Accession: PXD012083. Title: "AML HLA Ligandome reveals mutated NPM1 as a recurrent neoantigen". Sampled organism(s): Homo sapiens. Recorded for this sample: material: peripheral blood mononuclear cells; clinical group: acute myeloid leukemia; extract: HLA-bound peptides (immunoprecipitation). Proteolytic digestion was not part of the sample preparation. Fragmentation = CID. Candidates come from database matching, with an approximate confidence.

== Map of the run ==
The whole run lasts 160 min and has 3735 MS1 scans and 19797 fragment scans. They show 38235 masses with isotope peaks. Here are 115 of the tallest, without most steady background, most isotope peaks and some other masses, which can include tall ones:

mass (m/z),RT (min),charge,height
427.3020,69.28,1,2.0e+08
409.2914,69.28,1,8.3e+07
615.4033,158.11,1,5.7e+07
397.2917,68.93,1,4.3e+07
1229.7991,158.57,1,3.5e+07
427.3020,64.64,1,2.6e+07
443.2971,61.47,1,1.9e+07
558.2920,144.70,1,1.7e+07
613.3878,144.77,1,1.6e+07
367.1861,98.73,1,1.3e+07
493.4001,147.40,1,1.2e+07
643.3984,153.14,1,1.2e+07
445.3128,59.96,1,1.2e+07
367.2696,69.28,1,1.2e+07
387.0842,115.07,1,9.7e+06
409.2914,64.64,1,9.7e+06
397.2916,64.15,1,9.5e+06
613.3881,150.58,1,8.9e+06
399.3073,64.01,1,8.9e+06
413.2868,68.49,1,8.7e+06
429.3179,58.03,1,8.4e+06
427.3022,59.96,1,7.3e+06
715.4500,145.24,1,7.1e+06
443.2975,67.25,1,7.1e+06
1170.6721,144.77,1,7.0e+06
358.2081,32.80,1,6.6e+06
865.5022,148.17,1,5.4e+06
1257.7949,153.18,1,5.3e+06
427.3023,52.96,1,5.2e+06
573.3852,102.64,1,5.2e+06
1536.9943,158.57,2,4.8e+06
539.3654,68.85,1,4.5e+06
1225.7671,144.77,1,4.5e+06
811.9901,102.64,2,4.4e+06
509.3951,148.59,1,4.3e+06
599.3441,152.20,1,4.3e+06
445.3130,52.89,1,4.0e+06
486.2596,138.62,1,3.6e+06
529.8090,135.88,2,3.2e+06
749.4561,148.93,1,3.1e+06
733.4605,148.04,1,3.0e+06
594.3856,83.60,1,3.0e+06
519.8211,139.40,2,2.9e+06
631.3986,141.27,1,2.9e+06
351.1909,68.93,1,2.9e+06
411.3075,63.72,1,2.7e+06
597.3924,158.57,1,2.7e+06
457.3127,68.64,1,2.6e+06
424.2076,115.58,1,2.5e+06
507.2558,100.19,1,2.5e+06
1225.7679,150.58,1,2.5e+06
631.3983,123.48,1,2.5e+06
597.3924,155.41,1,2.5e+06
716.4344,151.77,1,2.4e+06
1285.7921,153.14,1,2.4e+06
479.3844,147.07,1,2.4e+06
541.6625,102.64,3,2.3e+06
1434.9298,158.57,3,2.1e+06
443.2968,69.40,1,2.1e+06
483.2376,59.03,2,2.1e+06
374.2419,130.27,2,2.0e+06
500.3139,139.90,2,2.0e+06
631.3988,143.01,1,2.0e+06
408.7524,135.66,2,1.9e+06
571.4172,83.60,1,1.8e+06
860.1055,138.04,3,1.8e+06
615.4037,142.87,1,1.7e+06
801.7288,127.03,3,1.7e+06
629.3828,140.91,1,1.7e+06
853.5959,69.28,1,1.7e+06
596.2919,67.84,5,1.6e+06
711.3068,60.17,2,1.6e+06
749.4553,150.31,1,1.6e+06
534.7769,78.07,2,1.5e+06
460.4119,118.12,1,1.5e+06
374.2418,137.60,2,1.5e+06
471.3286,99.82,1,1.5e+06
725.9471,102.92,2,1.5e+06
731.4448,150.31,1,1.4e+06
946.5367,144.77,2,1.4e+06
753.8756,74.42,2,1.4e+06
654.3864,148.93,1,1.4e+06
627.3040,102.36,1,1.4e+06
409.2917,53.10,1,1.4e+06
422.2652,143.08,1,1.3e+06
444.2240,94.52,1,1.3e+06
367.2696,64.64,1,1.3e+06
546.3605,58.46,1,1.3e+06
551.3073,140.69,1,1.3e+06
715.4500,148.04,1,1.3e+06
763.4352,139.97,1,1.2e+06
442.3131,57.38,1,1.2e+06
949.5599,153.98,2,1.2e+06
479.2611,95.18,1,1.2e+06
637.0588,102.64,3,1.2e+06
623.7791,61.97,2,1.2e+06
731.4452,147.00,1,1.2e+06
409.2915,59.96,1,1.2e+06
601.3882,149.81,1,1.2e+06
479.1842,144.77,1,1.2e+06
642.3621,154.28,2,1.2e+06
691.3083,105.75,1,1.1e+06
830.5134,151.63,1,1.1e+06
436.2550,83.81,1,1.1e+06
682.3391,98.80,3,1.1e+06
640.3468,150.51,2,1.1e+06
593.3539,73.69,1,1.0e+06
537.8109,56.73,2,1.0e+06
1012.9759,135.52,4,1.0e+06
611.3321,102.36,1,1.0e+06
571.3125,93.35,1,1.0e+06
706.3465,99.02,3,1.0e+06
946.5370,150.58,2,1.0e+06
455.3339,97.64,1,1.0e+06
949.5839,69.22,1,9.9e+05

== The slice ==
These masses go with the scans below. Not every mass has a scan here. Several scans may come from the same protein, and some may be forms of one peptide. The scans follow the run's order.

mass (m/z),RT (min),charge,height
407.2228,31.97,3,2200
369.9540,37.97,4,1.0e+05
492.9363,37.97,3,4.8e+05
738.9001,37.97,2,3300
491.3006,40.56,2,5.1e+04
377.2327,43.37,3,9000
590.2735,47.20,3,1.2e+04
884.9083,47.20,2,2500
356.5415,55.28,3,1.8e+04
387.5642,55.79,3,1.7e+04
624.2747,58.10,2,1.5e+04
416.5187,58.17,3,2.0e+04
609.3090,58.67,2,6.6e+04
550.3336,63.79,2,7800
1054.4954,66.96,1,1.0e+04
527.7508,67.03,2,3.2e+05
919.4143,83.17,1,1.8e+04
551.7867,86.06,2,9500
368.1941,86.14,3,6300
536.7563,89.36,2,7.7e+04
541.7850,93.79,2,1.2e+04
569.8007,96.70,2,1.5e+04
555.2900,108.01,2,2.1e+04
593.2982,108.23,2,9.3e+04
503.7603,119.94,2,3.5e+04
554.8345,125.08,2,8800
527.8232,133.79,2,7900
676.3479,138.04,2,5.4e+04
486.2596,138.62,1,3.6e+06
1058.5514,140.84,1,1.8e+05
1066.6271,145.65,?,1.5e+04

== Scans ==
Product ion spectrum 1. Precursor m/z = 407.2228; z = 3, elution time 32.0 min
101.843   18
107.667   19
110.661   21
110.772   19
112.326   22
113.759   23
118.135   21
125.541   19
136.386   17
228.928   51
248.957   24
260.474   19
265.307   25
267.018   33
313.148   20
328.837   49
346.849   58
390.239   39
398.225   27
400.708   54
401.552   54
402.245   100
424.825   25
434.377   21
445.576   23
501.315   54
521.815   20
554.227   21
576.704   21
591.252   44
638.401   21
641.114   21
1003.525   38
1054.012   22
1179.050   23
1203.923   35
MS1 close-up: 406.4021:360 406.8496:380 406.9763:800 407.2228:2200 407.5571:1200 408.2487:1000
Leading candidate: not identified

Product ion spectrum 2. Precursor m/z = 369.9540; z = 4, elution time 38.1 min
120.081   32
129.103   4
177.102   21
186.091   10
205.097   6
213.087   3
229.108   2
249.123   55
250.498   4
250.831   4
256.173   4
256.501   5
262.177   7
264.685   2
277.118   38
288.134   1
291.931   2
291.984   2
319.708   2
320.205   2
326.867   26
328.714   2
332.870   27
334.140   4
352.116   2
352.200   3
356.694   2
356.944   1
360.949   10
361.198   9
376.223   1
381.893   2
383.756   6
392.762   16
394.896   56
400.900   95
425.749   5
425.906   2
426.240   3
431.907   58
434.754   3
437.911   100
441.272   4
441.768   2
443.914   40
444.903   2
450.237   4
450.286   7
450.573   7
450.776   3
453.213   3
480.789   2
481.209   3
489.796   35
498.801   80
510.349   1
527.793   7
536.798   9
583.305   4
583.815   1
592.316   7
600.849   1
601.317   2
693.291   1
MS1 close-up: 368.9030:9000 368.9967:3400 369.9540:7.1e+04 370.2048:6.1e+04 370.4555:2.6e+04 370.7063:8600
Leading candidate: FEGFPDKQPRKK
Posterior probability: 99%
Assignments: 264.685: y4++, 328.714: y5++, 392.762: y6++, 262.177: y6+++, 498.801: y8++, 332.870: y8+++, 381.893: y9+++, 600.849: y10++, 400.900: y10+++, 443.914: y11+++, 277.118: b2, 334.140: b3, 481.209: b4, 693.291: b6, 129.103: y1-H2O, 510.349: y4-H2O, 256.173: y4-NH3++, 320.205: y5-NH3++, 441.272: y7-H2O++, 489.796: y8-H2O++, 249.123: a2, 453.213: a4, 177.102: GF-CO internal, 205.097: GF internal, 213.087: PD internal, 120.081: Imm-F

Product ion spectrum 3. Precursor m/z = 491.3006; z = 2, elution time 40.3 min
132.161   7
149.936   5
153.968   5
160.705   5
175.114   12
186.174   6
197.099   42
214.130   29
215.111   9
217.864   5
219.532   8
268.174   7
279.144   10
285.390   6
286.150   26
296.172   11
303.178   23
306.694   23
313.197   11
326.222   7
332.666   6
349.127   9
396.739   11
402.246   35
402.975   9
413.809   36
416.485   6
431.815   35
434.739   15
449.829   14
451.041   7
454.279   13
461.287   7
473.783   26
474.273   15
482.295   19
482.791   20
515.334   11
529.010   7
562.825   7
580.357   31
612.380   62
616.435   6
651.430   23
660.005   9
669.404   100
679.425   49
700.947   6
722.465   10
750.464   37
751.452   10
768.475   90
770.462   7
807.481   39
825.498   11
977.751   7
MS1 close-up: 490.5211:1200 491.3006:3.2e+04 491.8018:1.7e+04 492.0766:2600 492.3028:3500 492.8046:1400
Leading candidate: GRVGPLVAGR
Posterior probability: 99%
Assignments: 303.178: y3, 402.246: y4, 515.334: y5, 612.380: y6, 306.694: y6++, 669.404: y7, 768.475: y8, 214.130: b2, 313.197: b3, 580.357: b6, 679.425: b7, 750.464: b8, 807.481: b9, 215.111: y2-NH3, 286.150: y3-NH3, 751.452: y8-NH3, 454.279: y9-NH3++, 197.099: b2-NH3, 296.172: b3-NH3, 651.430: a7, 722.465: a8, 482.295: precursor-H2O++, 482.791: precursor-NH3++

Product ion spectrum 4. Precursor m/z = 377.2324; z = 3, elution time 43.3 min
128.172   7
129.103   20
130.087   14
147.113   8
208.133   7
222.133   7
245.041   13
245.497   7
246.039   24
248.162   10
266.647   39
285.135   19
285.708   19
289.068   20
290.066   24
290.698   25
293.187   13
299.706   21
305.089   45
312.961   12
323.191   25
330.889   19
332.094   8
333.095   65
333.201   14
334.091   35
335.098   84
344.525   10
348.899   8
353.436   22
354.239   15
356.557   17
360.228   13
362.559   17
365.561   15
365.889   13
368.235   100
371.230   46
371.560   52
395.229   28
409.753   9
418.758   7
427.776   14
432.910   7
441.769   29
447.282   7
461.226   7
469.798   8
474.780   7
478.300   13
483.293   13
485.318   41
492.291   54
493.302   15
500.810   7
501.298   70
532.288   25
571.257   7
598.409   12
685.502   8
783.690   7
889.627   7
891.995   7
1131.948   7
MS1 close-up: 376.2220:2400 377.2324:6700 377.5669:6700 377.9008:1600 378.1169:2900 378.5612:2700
Leading candidate: SRLKIHFTK
Posterior probability: 99%
Assignments: 147.113: y1, 248.162: y2, 395.229: y3, 532.288: y4, 266.647: y4++, 323.191: y5++, 485.318: b4, 598.409: b5, 299.706: b5++, 368.235: b6++, 441.769: b7++, 492.291: b8++, 129.103: y1-H2O, 130.087: y1-NH3, 290.698: b5-H2O++, 483.293: b8-H2O++, 371.230: precursor-H2O+++, 371.560: precursor-NH3+++, 285.135: HF internal

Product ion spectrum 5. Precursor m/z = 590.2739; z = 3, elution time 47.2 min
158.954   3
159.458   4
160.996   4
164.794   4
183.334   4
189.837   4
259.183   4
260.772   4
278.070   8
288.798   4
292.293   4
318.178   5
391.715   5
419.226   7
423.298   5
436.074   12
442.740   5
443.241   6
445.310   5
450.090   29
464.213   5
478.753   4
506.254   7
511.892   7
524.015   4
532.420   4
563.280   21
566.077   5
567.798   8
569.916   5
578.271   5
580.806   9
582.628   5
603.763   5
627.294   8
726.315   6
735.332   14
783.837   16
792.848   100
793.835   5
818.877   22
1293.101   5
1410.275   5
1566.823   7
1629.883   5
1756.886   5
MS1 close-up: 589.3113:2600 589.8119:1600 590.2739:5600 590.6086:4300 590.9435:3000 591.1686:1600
Leading candidate: ALDDTERGSGGFGSTGKN
Posterior probability: 90%
Assignments: 318.178: y3, 419.226: y4, 506.254: y5, 563.280: y6, 627.294: y13++, 735.332: y15++, 792.848: y16++, 603.763: b12++, 726.315: b15++, 818.877: b17++, 783.837: y16-H2O++, 464.213: b9-H2O++

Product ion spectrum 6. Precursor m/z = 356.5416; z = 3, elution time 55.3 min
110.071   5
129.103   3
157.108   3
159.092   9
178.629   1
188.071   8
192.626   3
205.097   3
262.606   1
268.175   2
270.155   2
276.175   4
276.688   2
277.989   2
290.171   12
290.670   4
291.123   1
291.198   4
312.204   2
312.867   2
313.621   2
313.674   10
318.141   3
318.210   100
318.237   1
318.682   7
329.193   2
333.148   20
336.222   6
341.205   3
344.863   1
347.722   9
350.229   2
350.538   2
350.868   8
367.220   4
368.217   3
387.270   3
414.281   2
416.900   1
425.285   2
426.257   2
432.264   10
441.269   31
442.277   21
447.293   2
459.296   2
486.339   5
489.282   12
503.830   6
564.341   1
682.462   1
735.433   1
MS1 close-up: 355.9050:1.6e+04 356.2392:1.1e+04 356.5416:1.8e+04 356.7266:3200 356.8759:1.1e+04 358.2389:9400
Leading candidate: RTALHGVKW
Posterior probability: 99%
Assignments: 205.097: y1, 432.264: y3, 489.282: y4, 313.674: y5++, 329.193: b3, 442.277: b4, 290.171: b5++, 318.682: b6++, 735.433: b7, 368.217: b7++, 414.281: a4, 350.538: precursor-H2O+++, 350.868: precursor-NH3+++, 110.071: Imm-H, 159.092: Imm-W

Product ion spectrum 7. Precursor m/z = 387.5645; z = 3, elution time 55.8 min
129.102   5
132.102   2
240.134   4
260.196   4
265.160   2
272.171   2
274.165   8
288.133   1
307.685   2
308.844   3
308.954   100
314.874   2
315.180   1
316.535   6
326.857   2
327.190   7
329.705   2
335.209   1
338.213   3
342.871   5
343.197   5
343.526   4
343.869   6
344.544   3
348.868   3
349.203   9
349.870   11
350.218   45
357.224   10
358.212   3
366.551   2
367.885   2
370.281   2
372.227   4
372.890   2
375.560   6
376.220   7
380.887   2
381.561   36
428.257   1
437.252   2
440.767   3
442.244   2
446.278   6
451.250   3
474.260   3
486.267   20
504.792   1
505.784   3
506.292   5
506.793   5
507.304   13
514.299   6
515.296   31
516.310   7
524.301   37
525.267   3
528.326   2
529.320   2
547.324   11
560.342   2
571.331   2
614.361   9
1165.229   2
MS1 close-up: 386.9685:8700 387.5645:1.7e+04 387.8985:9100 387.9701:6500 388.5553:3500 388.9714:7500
Leading candidate: RTVEKTWKL
Posterior probability: 99%
Assignments: 132.102: y1, 260.196: y2, 446.278: y3, 547.324: y4, 274.165: y4++, 338.213: y5++, 357.224: b3, 486.267: b4, 614.361: b5, 307.685: b5++, 358.212: b6++, 451.250: b7++, 515.296: b8++, 529.320: y4-H2O, 265.160: y4-H2O++, 329.705: y5-NH3++, 349.203: b6-H2O++, 442.244: b7-H2O++, 506.292: b8-H2O++, 381.561: precursor-H2O+++, 506.793: b8-H2O++ M+1

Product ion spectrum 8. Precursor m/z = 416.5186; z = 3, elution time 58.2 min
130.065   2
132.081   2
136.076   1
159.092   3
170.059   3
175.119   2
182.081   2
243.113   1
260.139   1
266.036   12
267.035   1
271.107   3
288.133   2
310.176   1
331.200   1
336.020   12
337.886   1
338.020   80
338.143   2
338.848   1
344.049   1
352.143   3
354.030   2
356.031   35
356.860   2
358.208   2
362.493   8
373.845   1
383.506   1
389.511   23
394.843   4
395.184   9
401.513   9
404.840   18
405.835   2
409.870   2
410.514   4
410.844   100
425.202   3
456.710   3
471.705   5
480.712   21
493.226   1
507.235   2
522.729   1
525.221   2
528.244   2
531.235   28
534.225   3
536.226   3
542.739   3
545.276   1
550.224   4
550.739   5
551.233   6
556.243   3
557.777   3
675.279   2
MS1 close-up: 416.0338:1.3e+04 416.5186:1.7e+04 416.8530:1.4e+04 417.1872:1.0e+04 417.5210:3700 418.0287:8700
Leading candidate: WTEKM[Oxidation]MDKY
Posterior probability: 95%
Assignments: 182.081: y1, 310.176: y2, 425.202: y3, 556.243: y4, 352.143: y5++, 480.712: y7++, 531.235: y8++, 288.133: b2, 545.276: b4, 471.705: y7-H2O++, 528.244: b4-NH3, 675.279: b5-NH3, 338.143: b5-NH3++, 525.221: b8-NH3++, 260.139: a2, 395.184: precursor-CH4SO+++, 410.514: precursor-H2O+++, 410.844: precursor-NH3+++, 136.076: Imm-Y, 159.092: Imm-W

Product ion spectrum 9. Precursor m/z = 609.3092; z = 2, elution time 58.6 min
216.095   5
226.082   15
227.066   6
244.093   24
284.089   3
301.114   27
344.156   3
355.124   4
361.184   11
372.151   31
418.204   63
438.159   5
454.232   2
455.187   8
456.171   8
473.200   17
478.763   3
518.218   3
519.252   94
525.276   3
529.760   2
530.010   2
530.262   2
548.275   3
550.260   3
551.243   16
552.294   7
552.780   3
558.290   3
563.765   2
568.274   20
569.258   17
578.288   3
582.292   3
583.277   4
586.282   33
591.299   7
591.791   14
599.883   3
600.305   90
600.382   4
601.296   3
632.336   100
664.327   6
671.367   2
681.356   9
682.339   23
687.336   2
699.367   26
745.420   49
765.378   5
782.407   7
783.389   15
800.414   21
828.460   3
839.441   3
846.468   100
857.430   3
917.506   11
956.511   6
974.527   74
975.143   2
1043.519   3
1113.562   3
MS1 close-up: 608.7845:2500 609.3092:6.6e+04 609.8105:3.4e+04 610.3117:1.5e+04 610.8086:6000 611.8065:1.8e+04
Leading candidate: ENAGTLGTVAGSAA-[Amidated]
Posterior probability: 45%
Next best: ENGATLGTVAGSAA-[Amidated] - 45%; GENTALLEAGRS - 5%
Assignments for the leading candidate: 632.336: y8, 745.420: y9, 846.468: y10, 974.527: y12, 244.093: b2, 372.151: b4, 473.200: b5, 586.282: b6, 828.460: y10-H2O, 956.511: y12-H2O, 226.082: b2-H2O, 227.066: b2-NH3, 355.124: b4-NH3, 455.187: b5-H2O, 456.171: b5-NH3, 568.274: b6-H2O, 569.258: b6-NH3, 216.095: a2, 344.156: a4, 558.290: a6, 600.305: precursor-H2O++

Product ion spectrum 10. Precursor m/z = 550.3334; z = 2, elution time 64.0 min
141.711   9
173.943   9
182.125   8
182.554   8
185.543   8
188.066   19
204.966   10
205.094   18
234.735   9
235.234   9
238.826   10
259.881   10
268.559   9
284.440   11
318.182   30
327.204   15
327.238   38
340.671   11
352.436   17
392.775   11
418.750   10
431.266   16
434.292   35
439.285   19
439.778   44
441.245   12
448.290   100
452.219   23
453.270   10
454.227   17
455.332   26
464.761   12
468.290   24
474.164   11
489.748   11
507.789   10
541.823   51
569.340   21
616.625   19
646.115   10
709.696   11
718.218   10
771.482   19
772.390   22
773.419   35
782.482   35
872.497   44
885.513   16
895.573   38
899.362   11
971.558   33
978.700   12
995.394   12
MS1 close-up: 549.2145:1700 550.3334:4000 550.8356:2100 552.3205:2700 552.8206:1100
Leading candidate: KVVKAQQLW
Posterior probability: 99%
Assignments: 205.094: y1, 318.182: y2, 773.419: y6, 872.497: y7, 971.558: y8, 327.238: b3, 455.332: b4, 782.482: b7, 895.573: b8, 448.290: b8++, 439.285: b8-H2O++, 439.778: b8-NH3++, 541.823: precursor-NH3++, 441.245: AQQL internal

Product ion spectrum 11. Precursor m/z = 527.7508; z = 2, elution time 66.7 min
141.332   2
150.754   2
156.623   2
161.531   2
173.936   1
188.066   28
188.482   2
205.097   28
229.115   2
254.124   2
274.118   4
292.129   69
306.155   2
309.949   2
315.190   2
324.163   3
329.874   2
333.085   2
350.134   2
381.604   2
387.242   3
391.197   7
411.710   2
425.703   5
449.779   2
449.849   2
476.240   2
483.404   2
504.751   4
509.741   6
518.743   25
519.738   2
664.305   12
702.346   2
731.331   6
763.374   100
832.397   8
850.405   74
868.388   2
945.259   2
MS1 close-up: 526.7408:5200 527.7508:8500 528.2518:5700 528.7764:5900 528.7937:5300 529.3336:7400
Leading candidate: VSHPNEVSW
Posterior probability: 99%
Assignments: 205.097: y1, 292.129: y2, 391.197: y3, 731.331: y6, 868.388: y7, 324.163: b3, 664.305: b6, 763.374: b7, 850.405: b8, 425.703: b8++, 274.118: y2-H2O, 306.155: b3-H2O, 832.397: b8-H2O, 518.743: precursor-H2O++

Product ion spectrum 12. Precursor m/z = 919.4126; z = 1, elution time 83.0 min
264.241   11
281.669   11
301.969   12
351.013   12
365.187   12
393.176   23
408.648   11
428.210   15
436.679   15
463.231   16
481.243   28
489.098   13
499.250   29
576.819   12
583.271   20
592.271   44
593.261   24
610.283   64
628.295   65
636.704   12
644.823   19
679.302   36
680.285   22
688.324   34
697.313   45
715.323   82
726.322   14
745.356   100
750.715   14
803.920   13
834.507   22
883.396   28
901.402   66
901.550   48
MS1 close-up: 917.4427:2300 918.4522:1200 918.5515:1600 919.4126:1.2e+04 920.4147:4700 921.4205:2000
Leading candidate: SSGPVAESW
Posterior probability: 95%
Assignments: 688.324: y6, 745.356: y7, 428.210: b5, 499.250: b6, 628.295: b7, 715.323: b8, 481.243: b6-H2O, 610.283: b7-H2O, 697.313: b8-H2O, 901.402: precursor-H2O

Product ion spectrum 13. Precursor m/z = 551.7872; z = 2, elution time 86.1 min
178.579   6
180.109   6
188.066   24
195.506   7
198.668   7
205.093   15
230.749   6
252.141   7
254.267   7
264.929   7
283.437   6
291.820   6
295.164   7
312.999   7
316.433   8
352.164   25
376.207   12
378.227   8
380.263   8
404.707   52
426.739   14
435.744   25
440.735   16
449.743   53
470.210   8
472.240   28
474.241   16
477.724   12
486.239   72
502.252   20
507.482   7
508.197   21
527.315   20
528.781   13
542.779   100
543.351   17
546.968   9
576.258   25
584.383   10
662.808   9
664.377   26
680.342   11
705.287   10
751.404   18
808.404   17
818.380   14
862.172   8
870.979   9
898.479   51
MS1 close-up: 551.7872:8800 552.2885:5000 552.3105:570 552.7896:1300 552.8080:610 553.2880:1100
Leading candidate: VGKIEHSFW
Posterior probability: 99%
Assignments: 205.093: y1, 352.164: y2, 576.258: y4, 705.287: y5, 818.380: y6, 502.252: y8++, 527.315: b5, 664.377: b6, 751.404: b7, 376.207: b7++, 898.479: b8, 449.743: b8++, 380.263: b4-H2O, 440.735: b8-H2O++, 542.779: precursor-H2O++

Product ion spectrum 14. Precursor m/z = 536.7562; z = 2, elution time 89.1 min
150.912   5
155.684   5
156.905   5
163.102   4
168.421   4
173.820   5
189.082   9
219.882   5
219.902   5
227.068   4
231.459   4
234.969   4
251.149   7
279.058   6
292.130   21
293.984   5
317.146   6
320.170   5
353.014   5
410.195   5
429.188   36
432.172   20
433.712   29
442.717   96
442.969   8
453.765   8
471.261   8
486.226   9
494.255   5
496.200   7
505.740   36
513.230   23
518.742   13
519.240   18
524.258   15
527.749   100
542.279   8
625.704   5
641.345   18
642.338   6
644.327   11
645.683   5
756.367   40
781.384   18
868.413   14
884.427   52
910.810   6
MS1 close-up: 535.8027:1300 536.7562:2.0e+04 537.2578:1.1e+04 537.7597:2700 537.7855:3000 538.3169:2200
Leading candidate: TSQDVLHSW
Posterior probability: 99%
Assignments: 292.130: y2, 429.188: y3, 542.279: y4, 641.345: y5, 756.367: y6, 884.427: y7, 442.717: y7++, 486.226: y8++, 317.146: b3, 432.172: b4, 644.327: b6, 781.384: b7, 868.413: b8, 524.258: y4-H2O, 433.712: y7-H2O++, 513.230: b5-H2O, 527.749: precursor-H2O++, 251.149: LH internal

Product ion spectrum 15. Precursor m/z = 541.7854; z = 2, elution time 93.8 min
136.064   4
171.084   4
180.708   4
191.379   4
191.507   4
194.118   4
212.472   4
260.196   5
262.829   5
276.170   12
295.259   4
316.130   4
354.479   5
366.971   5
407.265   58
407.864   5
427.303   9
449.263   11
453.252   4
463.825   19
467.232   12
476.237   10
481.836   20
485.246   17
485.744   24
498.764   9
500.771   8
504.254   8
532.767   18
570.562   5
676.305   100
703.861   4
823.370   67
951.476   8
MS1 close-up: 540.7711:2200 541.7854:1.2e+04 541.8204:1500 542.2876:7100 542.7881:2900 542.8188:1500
Leading candidate: ARFEGDFKL
Posterior probability: 95%
Assignments: 260.196: y2, 407.265: y3, 504.254: b4, 676.305: b6, 823.370: b7, 951.476: b8, 476.237: b8++, 467.232: b8-H2O++, 276.170: FK internal

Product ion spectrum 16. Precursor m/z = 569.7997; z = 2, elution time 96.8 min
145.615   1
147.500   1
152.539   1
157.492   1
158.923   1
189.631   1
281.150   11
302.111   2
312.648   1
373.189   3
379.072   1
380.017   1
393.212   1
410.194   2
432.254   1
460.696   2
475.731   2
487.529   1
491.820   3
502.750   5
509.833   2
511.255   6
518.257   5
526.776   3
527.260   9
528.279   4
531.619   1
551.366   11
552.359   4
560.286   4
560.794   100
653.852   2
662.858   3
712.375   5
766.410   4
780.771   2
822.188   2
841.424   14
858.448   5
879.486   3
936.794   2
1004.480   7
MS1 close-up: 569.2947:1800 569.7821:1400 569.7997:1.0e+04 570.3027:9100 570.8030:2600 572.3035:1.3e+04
Leading candidate: QMISRIEYV
Posterior probability: 99%
Assignments: 281.150: y2, 410.194: y3, 766.410: y6, 879.486: y7, 373.189: b3, 858.448: b7, 511.255: b8++, 712.375: b6-NH3, 841.424: b7-NH3, 1004.480: b8-NH3, 502.750: b8-NH3++, 560.794: precursor-H2O++

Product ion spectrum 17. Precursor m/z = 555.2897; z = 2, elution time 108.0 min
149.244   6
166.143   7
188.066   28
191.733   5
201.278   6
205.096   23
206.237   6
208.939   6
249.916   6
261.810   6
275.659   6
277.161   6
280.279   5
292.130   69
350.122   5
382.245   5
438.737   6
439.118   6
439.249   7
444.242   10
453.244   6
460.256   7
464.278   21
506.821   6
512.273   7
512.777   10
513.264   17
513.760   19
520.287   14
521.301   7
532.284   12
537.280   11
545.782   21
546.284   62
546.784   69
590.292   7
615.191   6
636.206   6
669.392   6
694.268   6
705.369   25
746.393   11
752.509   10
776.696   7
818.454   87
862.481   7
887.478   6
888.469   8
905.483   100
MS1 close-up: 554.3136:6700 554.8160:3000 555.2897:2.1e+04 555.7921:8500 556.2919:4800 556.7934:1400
Leading candidate: YSIRGQLSW
Posterior probability: 99%
Assignments: 205.096: y1, 292.130: y2, 590.292: y5, 746.393: y6, 520.287: b4, 705.369: b6, 818.454: b7, 905.483: b8, 453.244: b8++, 887.478: b8-H2O, 444.242: b8-H2O++, 546.284: precursor-H2O++, 546.784: precursor-H2O++ M+1

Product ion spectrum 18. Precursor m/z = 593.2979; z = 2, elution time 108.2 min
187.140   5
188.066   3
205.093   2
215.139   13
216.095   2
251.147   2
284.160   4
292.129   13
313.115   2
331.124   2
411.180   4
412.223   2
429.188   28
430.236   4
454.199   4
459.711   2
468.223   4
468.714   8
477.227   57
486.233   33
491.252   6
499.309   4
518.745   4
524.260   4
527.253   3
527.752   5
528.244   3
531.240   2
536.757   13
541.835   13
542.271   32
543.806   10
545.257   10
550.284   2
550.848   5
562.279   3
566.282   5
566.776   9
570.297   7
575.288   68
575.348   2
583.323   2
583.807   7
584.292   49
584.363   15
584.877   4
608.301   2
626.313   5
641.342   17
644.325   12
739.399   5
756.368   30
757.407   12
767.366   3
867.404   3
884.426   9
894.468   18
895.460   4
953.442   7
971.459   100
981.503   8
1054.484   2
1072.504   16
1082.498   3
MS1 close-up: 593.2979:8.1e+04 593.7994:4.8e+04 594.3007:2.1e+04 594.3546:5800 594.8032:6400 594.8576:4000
Against scan 14, this peptide measures about 113.08 Da heavier. Recurring here: scan 14's y2, y3, y4, y5, y6, y7 and y8++. Shifted by that mass: scan 14's b4 to 545.257 (b5 here), b6 to 757.407 (b7 here), b7 to 894.468 (b8 here), b8 to 981.503 (b9 here).
Leading candidate: ITSQDVLHSW
Posterior probability: 99%
Assignments: 292.129: y2, 429.188: y3, 542.271: y4, 641.342: y5, 756.368: y6, 884.426: y7, 971.459: y8, 486.233: y8++, 1072.504: y9, 536.757: y9++, 215.139: b2, 545.257: b5, 644.325: b6, 757.407: b7, 894.468: b8, 981.503: b9, 491.252: b9++, 411.180: y3-H2O, 524.260: y4-H2O, 867.404: y7-NH3, 953.442: y8-H2O, 477.227: y8-H2O++, 527.752: y9-H2O++, 528.244: y9-NH3++, 284.160: b3-H2O, 412.223: b4-H2O, 626.313: b6-H2O, 739.399: b7-H2O, 584.292: precursor-H2O++, 313.115: SQD-H2O internal, 331.124: SQD internal

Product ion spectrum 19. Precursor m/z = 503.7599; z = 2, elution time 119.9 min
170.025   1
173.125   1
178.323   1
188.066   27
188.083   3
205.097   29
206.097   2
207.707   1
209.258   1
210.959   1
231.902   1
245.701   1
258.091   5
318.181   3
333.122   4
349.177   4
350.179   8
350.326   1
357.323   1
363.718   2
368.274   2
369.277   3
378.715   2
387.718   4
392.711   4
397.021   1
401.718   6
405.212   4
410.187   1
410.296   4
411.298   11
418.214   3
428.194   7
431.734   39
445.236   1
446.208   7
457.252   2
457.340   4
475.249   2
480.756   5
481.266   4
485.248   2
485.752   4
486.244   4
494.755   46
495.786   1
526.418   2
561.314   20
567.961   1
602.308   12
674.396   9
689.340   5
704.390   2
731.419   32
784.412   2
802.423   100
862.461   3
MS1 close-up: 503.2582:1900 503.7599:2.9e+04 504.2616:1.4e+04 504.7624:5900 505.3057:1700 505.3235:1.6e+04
Leading candidate: GSMGLRSLW
Posterior probability: 99%
Assignments: 205.097: y1, 318.181: y2, 405.212: y3, 561.314: y4, 674.396: y5, 731.419: y6, 862.461: y7, 431.734: y7++, 475.249: y8++, 333.122: b4, 446.208: b5, 602.308: b6, 689.340: b7, 802.423: b8, 401.718: b8++, 258.091: b3-H2O, 428.194: b5-H2O, 784.412: b8-H2O, 392.711: b8-H2O++, 418.214: a5, 494.755: precursor-H2O++

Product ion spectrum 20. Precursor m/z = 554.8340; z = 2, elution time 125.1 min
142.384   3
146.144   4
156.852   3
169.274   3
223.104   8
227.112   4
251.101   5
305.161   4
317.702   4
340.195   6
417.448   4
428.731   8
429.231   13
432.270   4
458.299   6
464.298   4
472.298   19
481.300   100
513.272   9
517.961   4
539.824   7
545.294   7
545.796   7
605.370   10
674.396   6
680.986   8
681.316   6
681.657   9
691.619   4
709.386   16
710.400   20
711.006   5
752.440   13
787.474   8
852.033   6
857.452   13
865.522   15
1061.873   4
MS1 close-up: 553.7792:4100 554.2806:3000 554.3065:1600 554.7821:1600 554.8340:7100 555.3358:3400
Leading candidate: SRLFAVIRF
Posterior probability: 99%
Assignments: 605.370: y5, 752.440: y6, 865.522: y7, 674.396: b6, 787.474: b7, 472.298: b8++, 305.161: y2-NH3, 227.112: b2-NH3, 340.195: b3-NH3

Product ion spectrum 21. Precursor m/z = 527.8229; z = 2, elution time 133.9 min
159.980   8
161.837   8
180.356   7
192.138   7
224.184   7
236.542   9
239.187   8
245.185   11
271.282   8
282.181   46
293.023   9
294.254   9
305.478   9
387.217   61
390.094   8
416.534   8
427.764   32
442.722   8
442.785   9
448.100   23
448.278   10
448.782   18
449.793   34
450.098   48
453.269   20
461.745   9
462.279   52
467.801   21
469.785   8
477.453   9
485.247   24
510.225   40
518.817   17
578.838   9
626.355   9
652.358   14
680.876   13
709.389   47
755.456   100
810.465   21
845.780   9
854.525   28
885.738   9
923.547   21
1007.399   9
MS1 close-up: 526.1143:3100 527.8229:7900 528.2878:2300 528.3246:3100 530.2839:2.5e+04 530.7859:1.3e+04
Leading candidate: VTVPRAWLL
Posterior probability: 95%
Assignments: 245.185: y2, 755.456: y6, 854.525: y7, 427.764: y7++, 810.465: b7, 923.547: b8, 462.279: b8++, 469.785: y8-NH3++, 282.181: b3-H2O, 453.269: b8-H2O++, 518.817: precursor-H2O++

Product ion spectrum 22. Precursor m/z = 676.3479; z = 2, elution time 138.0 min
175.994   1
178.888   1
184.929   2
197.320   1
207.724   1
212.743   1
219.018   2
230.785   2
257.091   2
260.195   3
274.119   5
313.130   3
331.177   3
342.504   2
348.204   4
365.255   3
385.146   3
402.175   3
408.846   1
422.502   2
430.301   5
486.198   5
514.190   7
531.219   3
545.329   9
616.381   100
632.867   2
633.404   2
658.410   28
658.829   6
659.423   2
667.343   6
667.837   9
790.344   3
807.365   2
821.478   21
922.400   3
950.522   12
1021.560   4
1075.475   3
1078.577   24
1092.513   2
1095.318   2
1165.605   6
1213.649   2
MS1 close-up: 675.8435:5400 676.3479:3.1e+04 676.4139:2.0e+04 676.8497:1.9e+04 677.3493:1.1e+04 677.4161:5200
Leading candidate: RMEKMMDGIKL
Posterior probability: 70%
Assignments: 260.195: y2, 430.301: y4, 545.329: y5, 807.365: b6, 922.400: b7, 1092.513: b9, 790.344: b6-NH3, 1075.475: b9-NH3, 667.343: precursor-H2O++, 667.837: precursor-NH3++

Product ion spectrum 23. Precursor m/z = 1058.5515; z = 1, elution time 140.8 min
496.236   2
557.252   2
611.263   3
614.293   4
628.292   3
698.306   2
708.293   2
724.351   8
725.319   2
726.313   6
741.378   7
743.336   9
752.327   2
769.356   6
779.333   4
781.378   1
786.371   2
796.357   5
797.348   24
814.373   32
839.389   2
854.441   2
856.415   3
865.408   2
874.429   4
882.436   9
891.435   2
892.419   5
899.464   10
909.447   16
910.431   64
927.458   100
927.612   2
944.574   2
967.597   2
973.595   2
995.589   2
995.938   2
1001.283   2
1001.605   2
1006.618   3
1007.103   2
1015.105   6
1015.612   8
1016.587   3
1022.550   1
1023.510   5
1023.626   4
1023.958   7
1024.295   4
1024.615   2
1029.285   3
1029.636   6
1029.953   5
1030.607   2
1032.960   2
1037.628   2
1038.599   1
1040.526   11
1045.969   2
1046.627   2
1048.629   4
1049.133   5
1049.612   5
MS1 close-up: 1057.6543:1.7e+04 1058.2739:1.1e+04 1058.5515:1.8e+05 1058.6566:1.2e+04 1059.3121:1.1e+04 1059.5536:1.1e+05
Leading candidate: ALWNEEALL
Posterior probability: 98%
Assignments: 874.429: y7, 614.293: b5, 743.336: b6, 814.373: b7, 927.458: b8, 856.415: y7-H2O, 725.319: b6-H2O, 726.313: b6-NH3, 796.357: b7-H2O, 797.348: b7-NH3, 909.447: b8-H2O, 910.431: b8-NH3, 899.464: a8

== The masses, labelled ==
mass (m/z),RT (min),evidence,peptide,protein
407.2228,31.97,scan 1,unlabelled,-
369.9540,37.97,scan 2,FEGFPDKQPRKK,S100A4
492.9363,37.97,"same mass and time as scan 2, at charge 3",FEGFPDKQPRKK,S100A4
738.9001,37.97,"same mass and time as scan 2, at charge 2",FEGFPDKQPRKK,S100A4
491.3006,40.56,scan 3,GRVGPLVAGR,GP1BA
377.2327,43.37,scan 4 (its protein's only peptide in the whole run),SRLKIHFTK,PEX13 (rests on one peptide)
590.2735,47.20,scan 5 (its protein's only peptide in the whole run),ALDDTERGSGGFGSTGKN,DUT (rests on one peptide)
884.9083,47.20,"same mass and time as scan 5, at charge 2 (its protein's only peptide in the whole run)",ALDDTERGSGGFGSTGKN,DUT (rests on one peptide)
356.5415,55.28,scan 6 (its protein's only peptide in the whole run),RTALHGVKW,ACIN1 (rests on one peptide)
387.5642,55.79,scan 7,RTVEKTWKL,CBLB
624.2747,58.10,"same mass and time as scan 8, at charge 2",WTEKM[Oxidation]MDKY,CPA3
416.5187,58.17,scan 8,WTEKM[Oxidation]MDKY,CPA3
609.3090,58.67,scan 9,ENAGTLGTVAGSAA-[Amidated] (only a guess),"CAD, if the peptide is right"
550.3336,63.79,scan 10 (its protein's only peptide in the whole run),KVVKAQQLW,RRM1 (rests on one peptide)
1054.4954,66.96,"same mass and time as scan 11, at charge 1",VSHPNEVSW,LBR
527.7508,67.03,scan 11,VSHPNEVSW,LBR
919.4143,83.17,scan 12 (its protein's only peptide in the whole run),SSGPVAESW,SPOP (rests on one peptide)
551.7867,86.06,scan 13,VGKIEHSFW,DDB1
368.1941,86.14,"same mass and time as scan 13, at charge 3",VGKIEHSFW,DDB1
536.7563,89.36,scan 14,TSQDVLHSW,MT-CO2
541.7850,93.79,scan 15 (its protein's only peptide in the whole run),ARFEGDFKL,CHST10 (rests on one peptide)
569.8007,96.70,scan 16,QMISRIEYV,CSNK1A1L (or a close relative)
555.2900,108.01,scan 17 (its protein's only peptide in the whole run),YSIRGQLSW,SMARCB1 (rests on one peptide)
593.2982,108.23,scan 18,ITSQDVLHSW,MT-CO2
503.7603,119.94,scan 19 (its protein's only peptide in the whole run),GSMGLRSLW,CNPPD1 (rests on one peptide)
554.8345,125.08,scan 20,SRLFAVIRF,STT3B
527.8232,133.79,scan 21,VTVPRAWLL,GP1BA
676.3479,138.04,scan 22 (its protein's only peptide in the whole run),RMEKMMDGIKL (uncertain),"DHTKD1, if the peptide is right (rests on one peptide)"
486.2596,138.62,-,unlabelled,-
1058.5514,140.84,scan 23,ALWNEEALL,LBR
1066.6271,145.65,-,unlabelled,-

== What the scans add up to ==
- Scans 3 and 21: 2 peptides of Platelet glycoprotein Ib alpha chain (GP1BA, P07359). These scans cover residues 588-596 and 617-626 of its 652 residues.
- Scans 11 and 23: 2 peptides of Delta(14)-sterol reductase LBR (LBR, Q14739). These scans cover residues 434-442 and 476-484 of its 615 residues.
- Scans 14 and 18: 2 peptides of Cytochrome c oxidase subunit 2 (MT-CO2, P00403). These scans cover residues 154-163 of its 227 residues.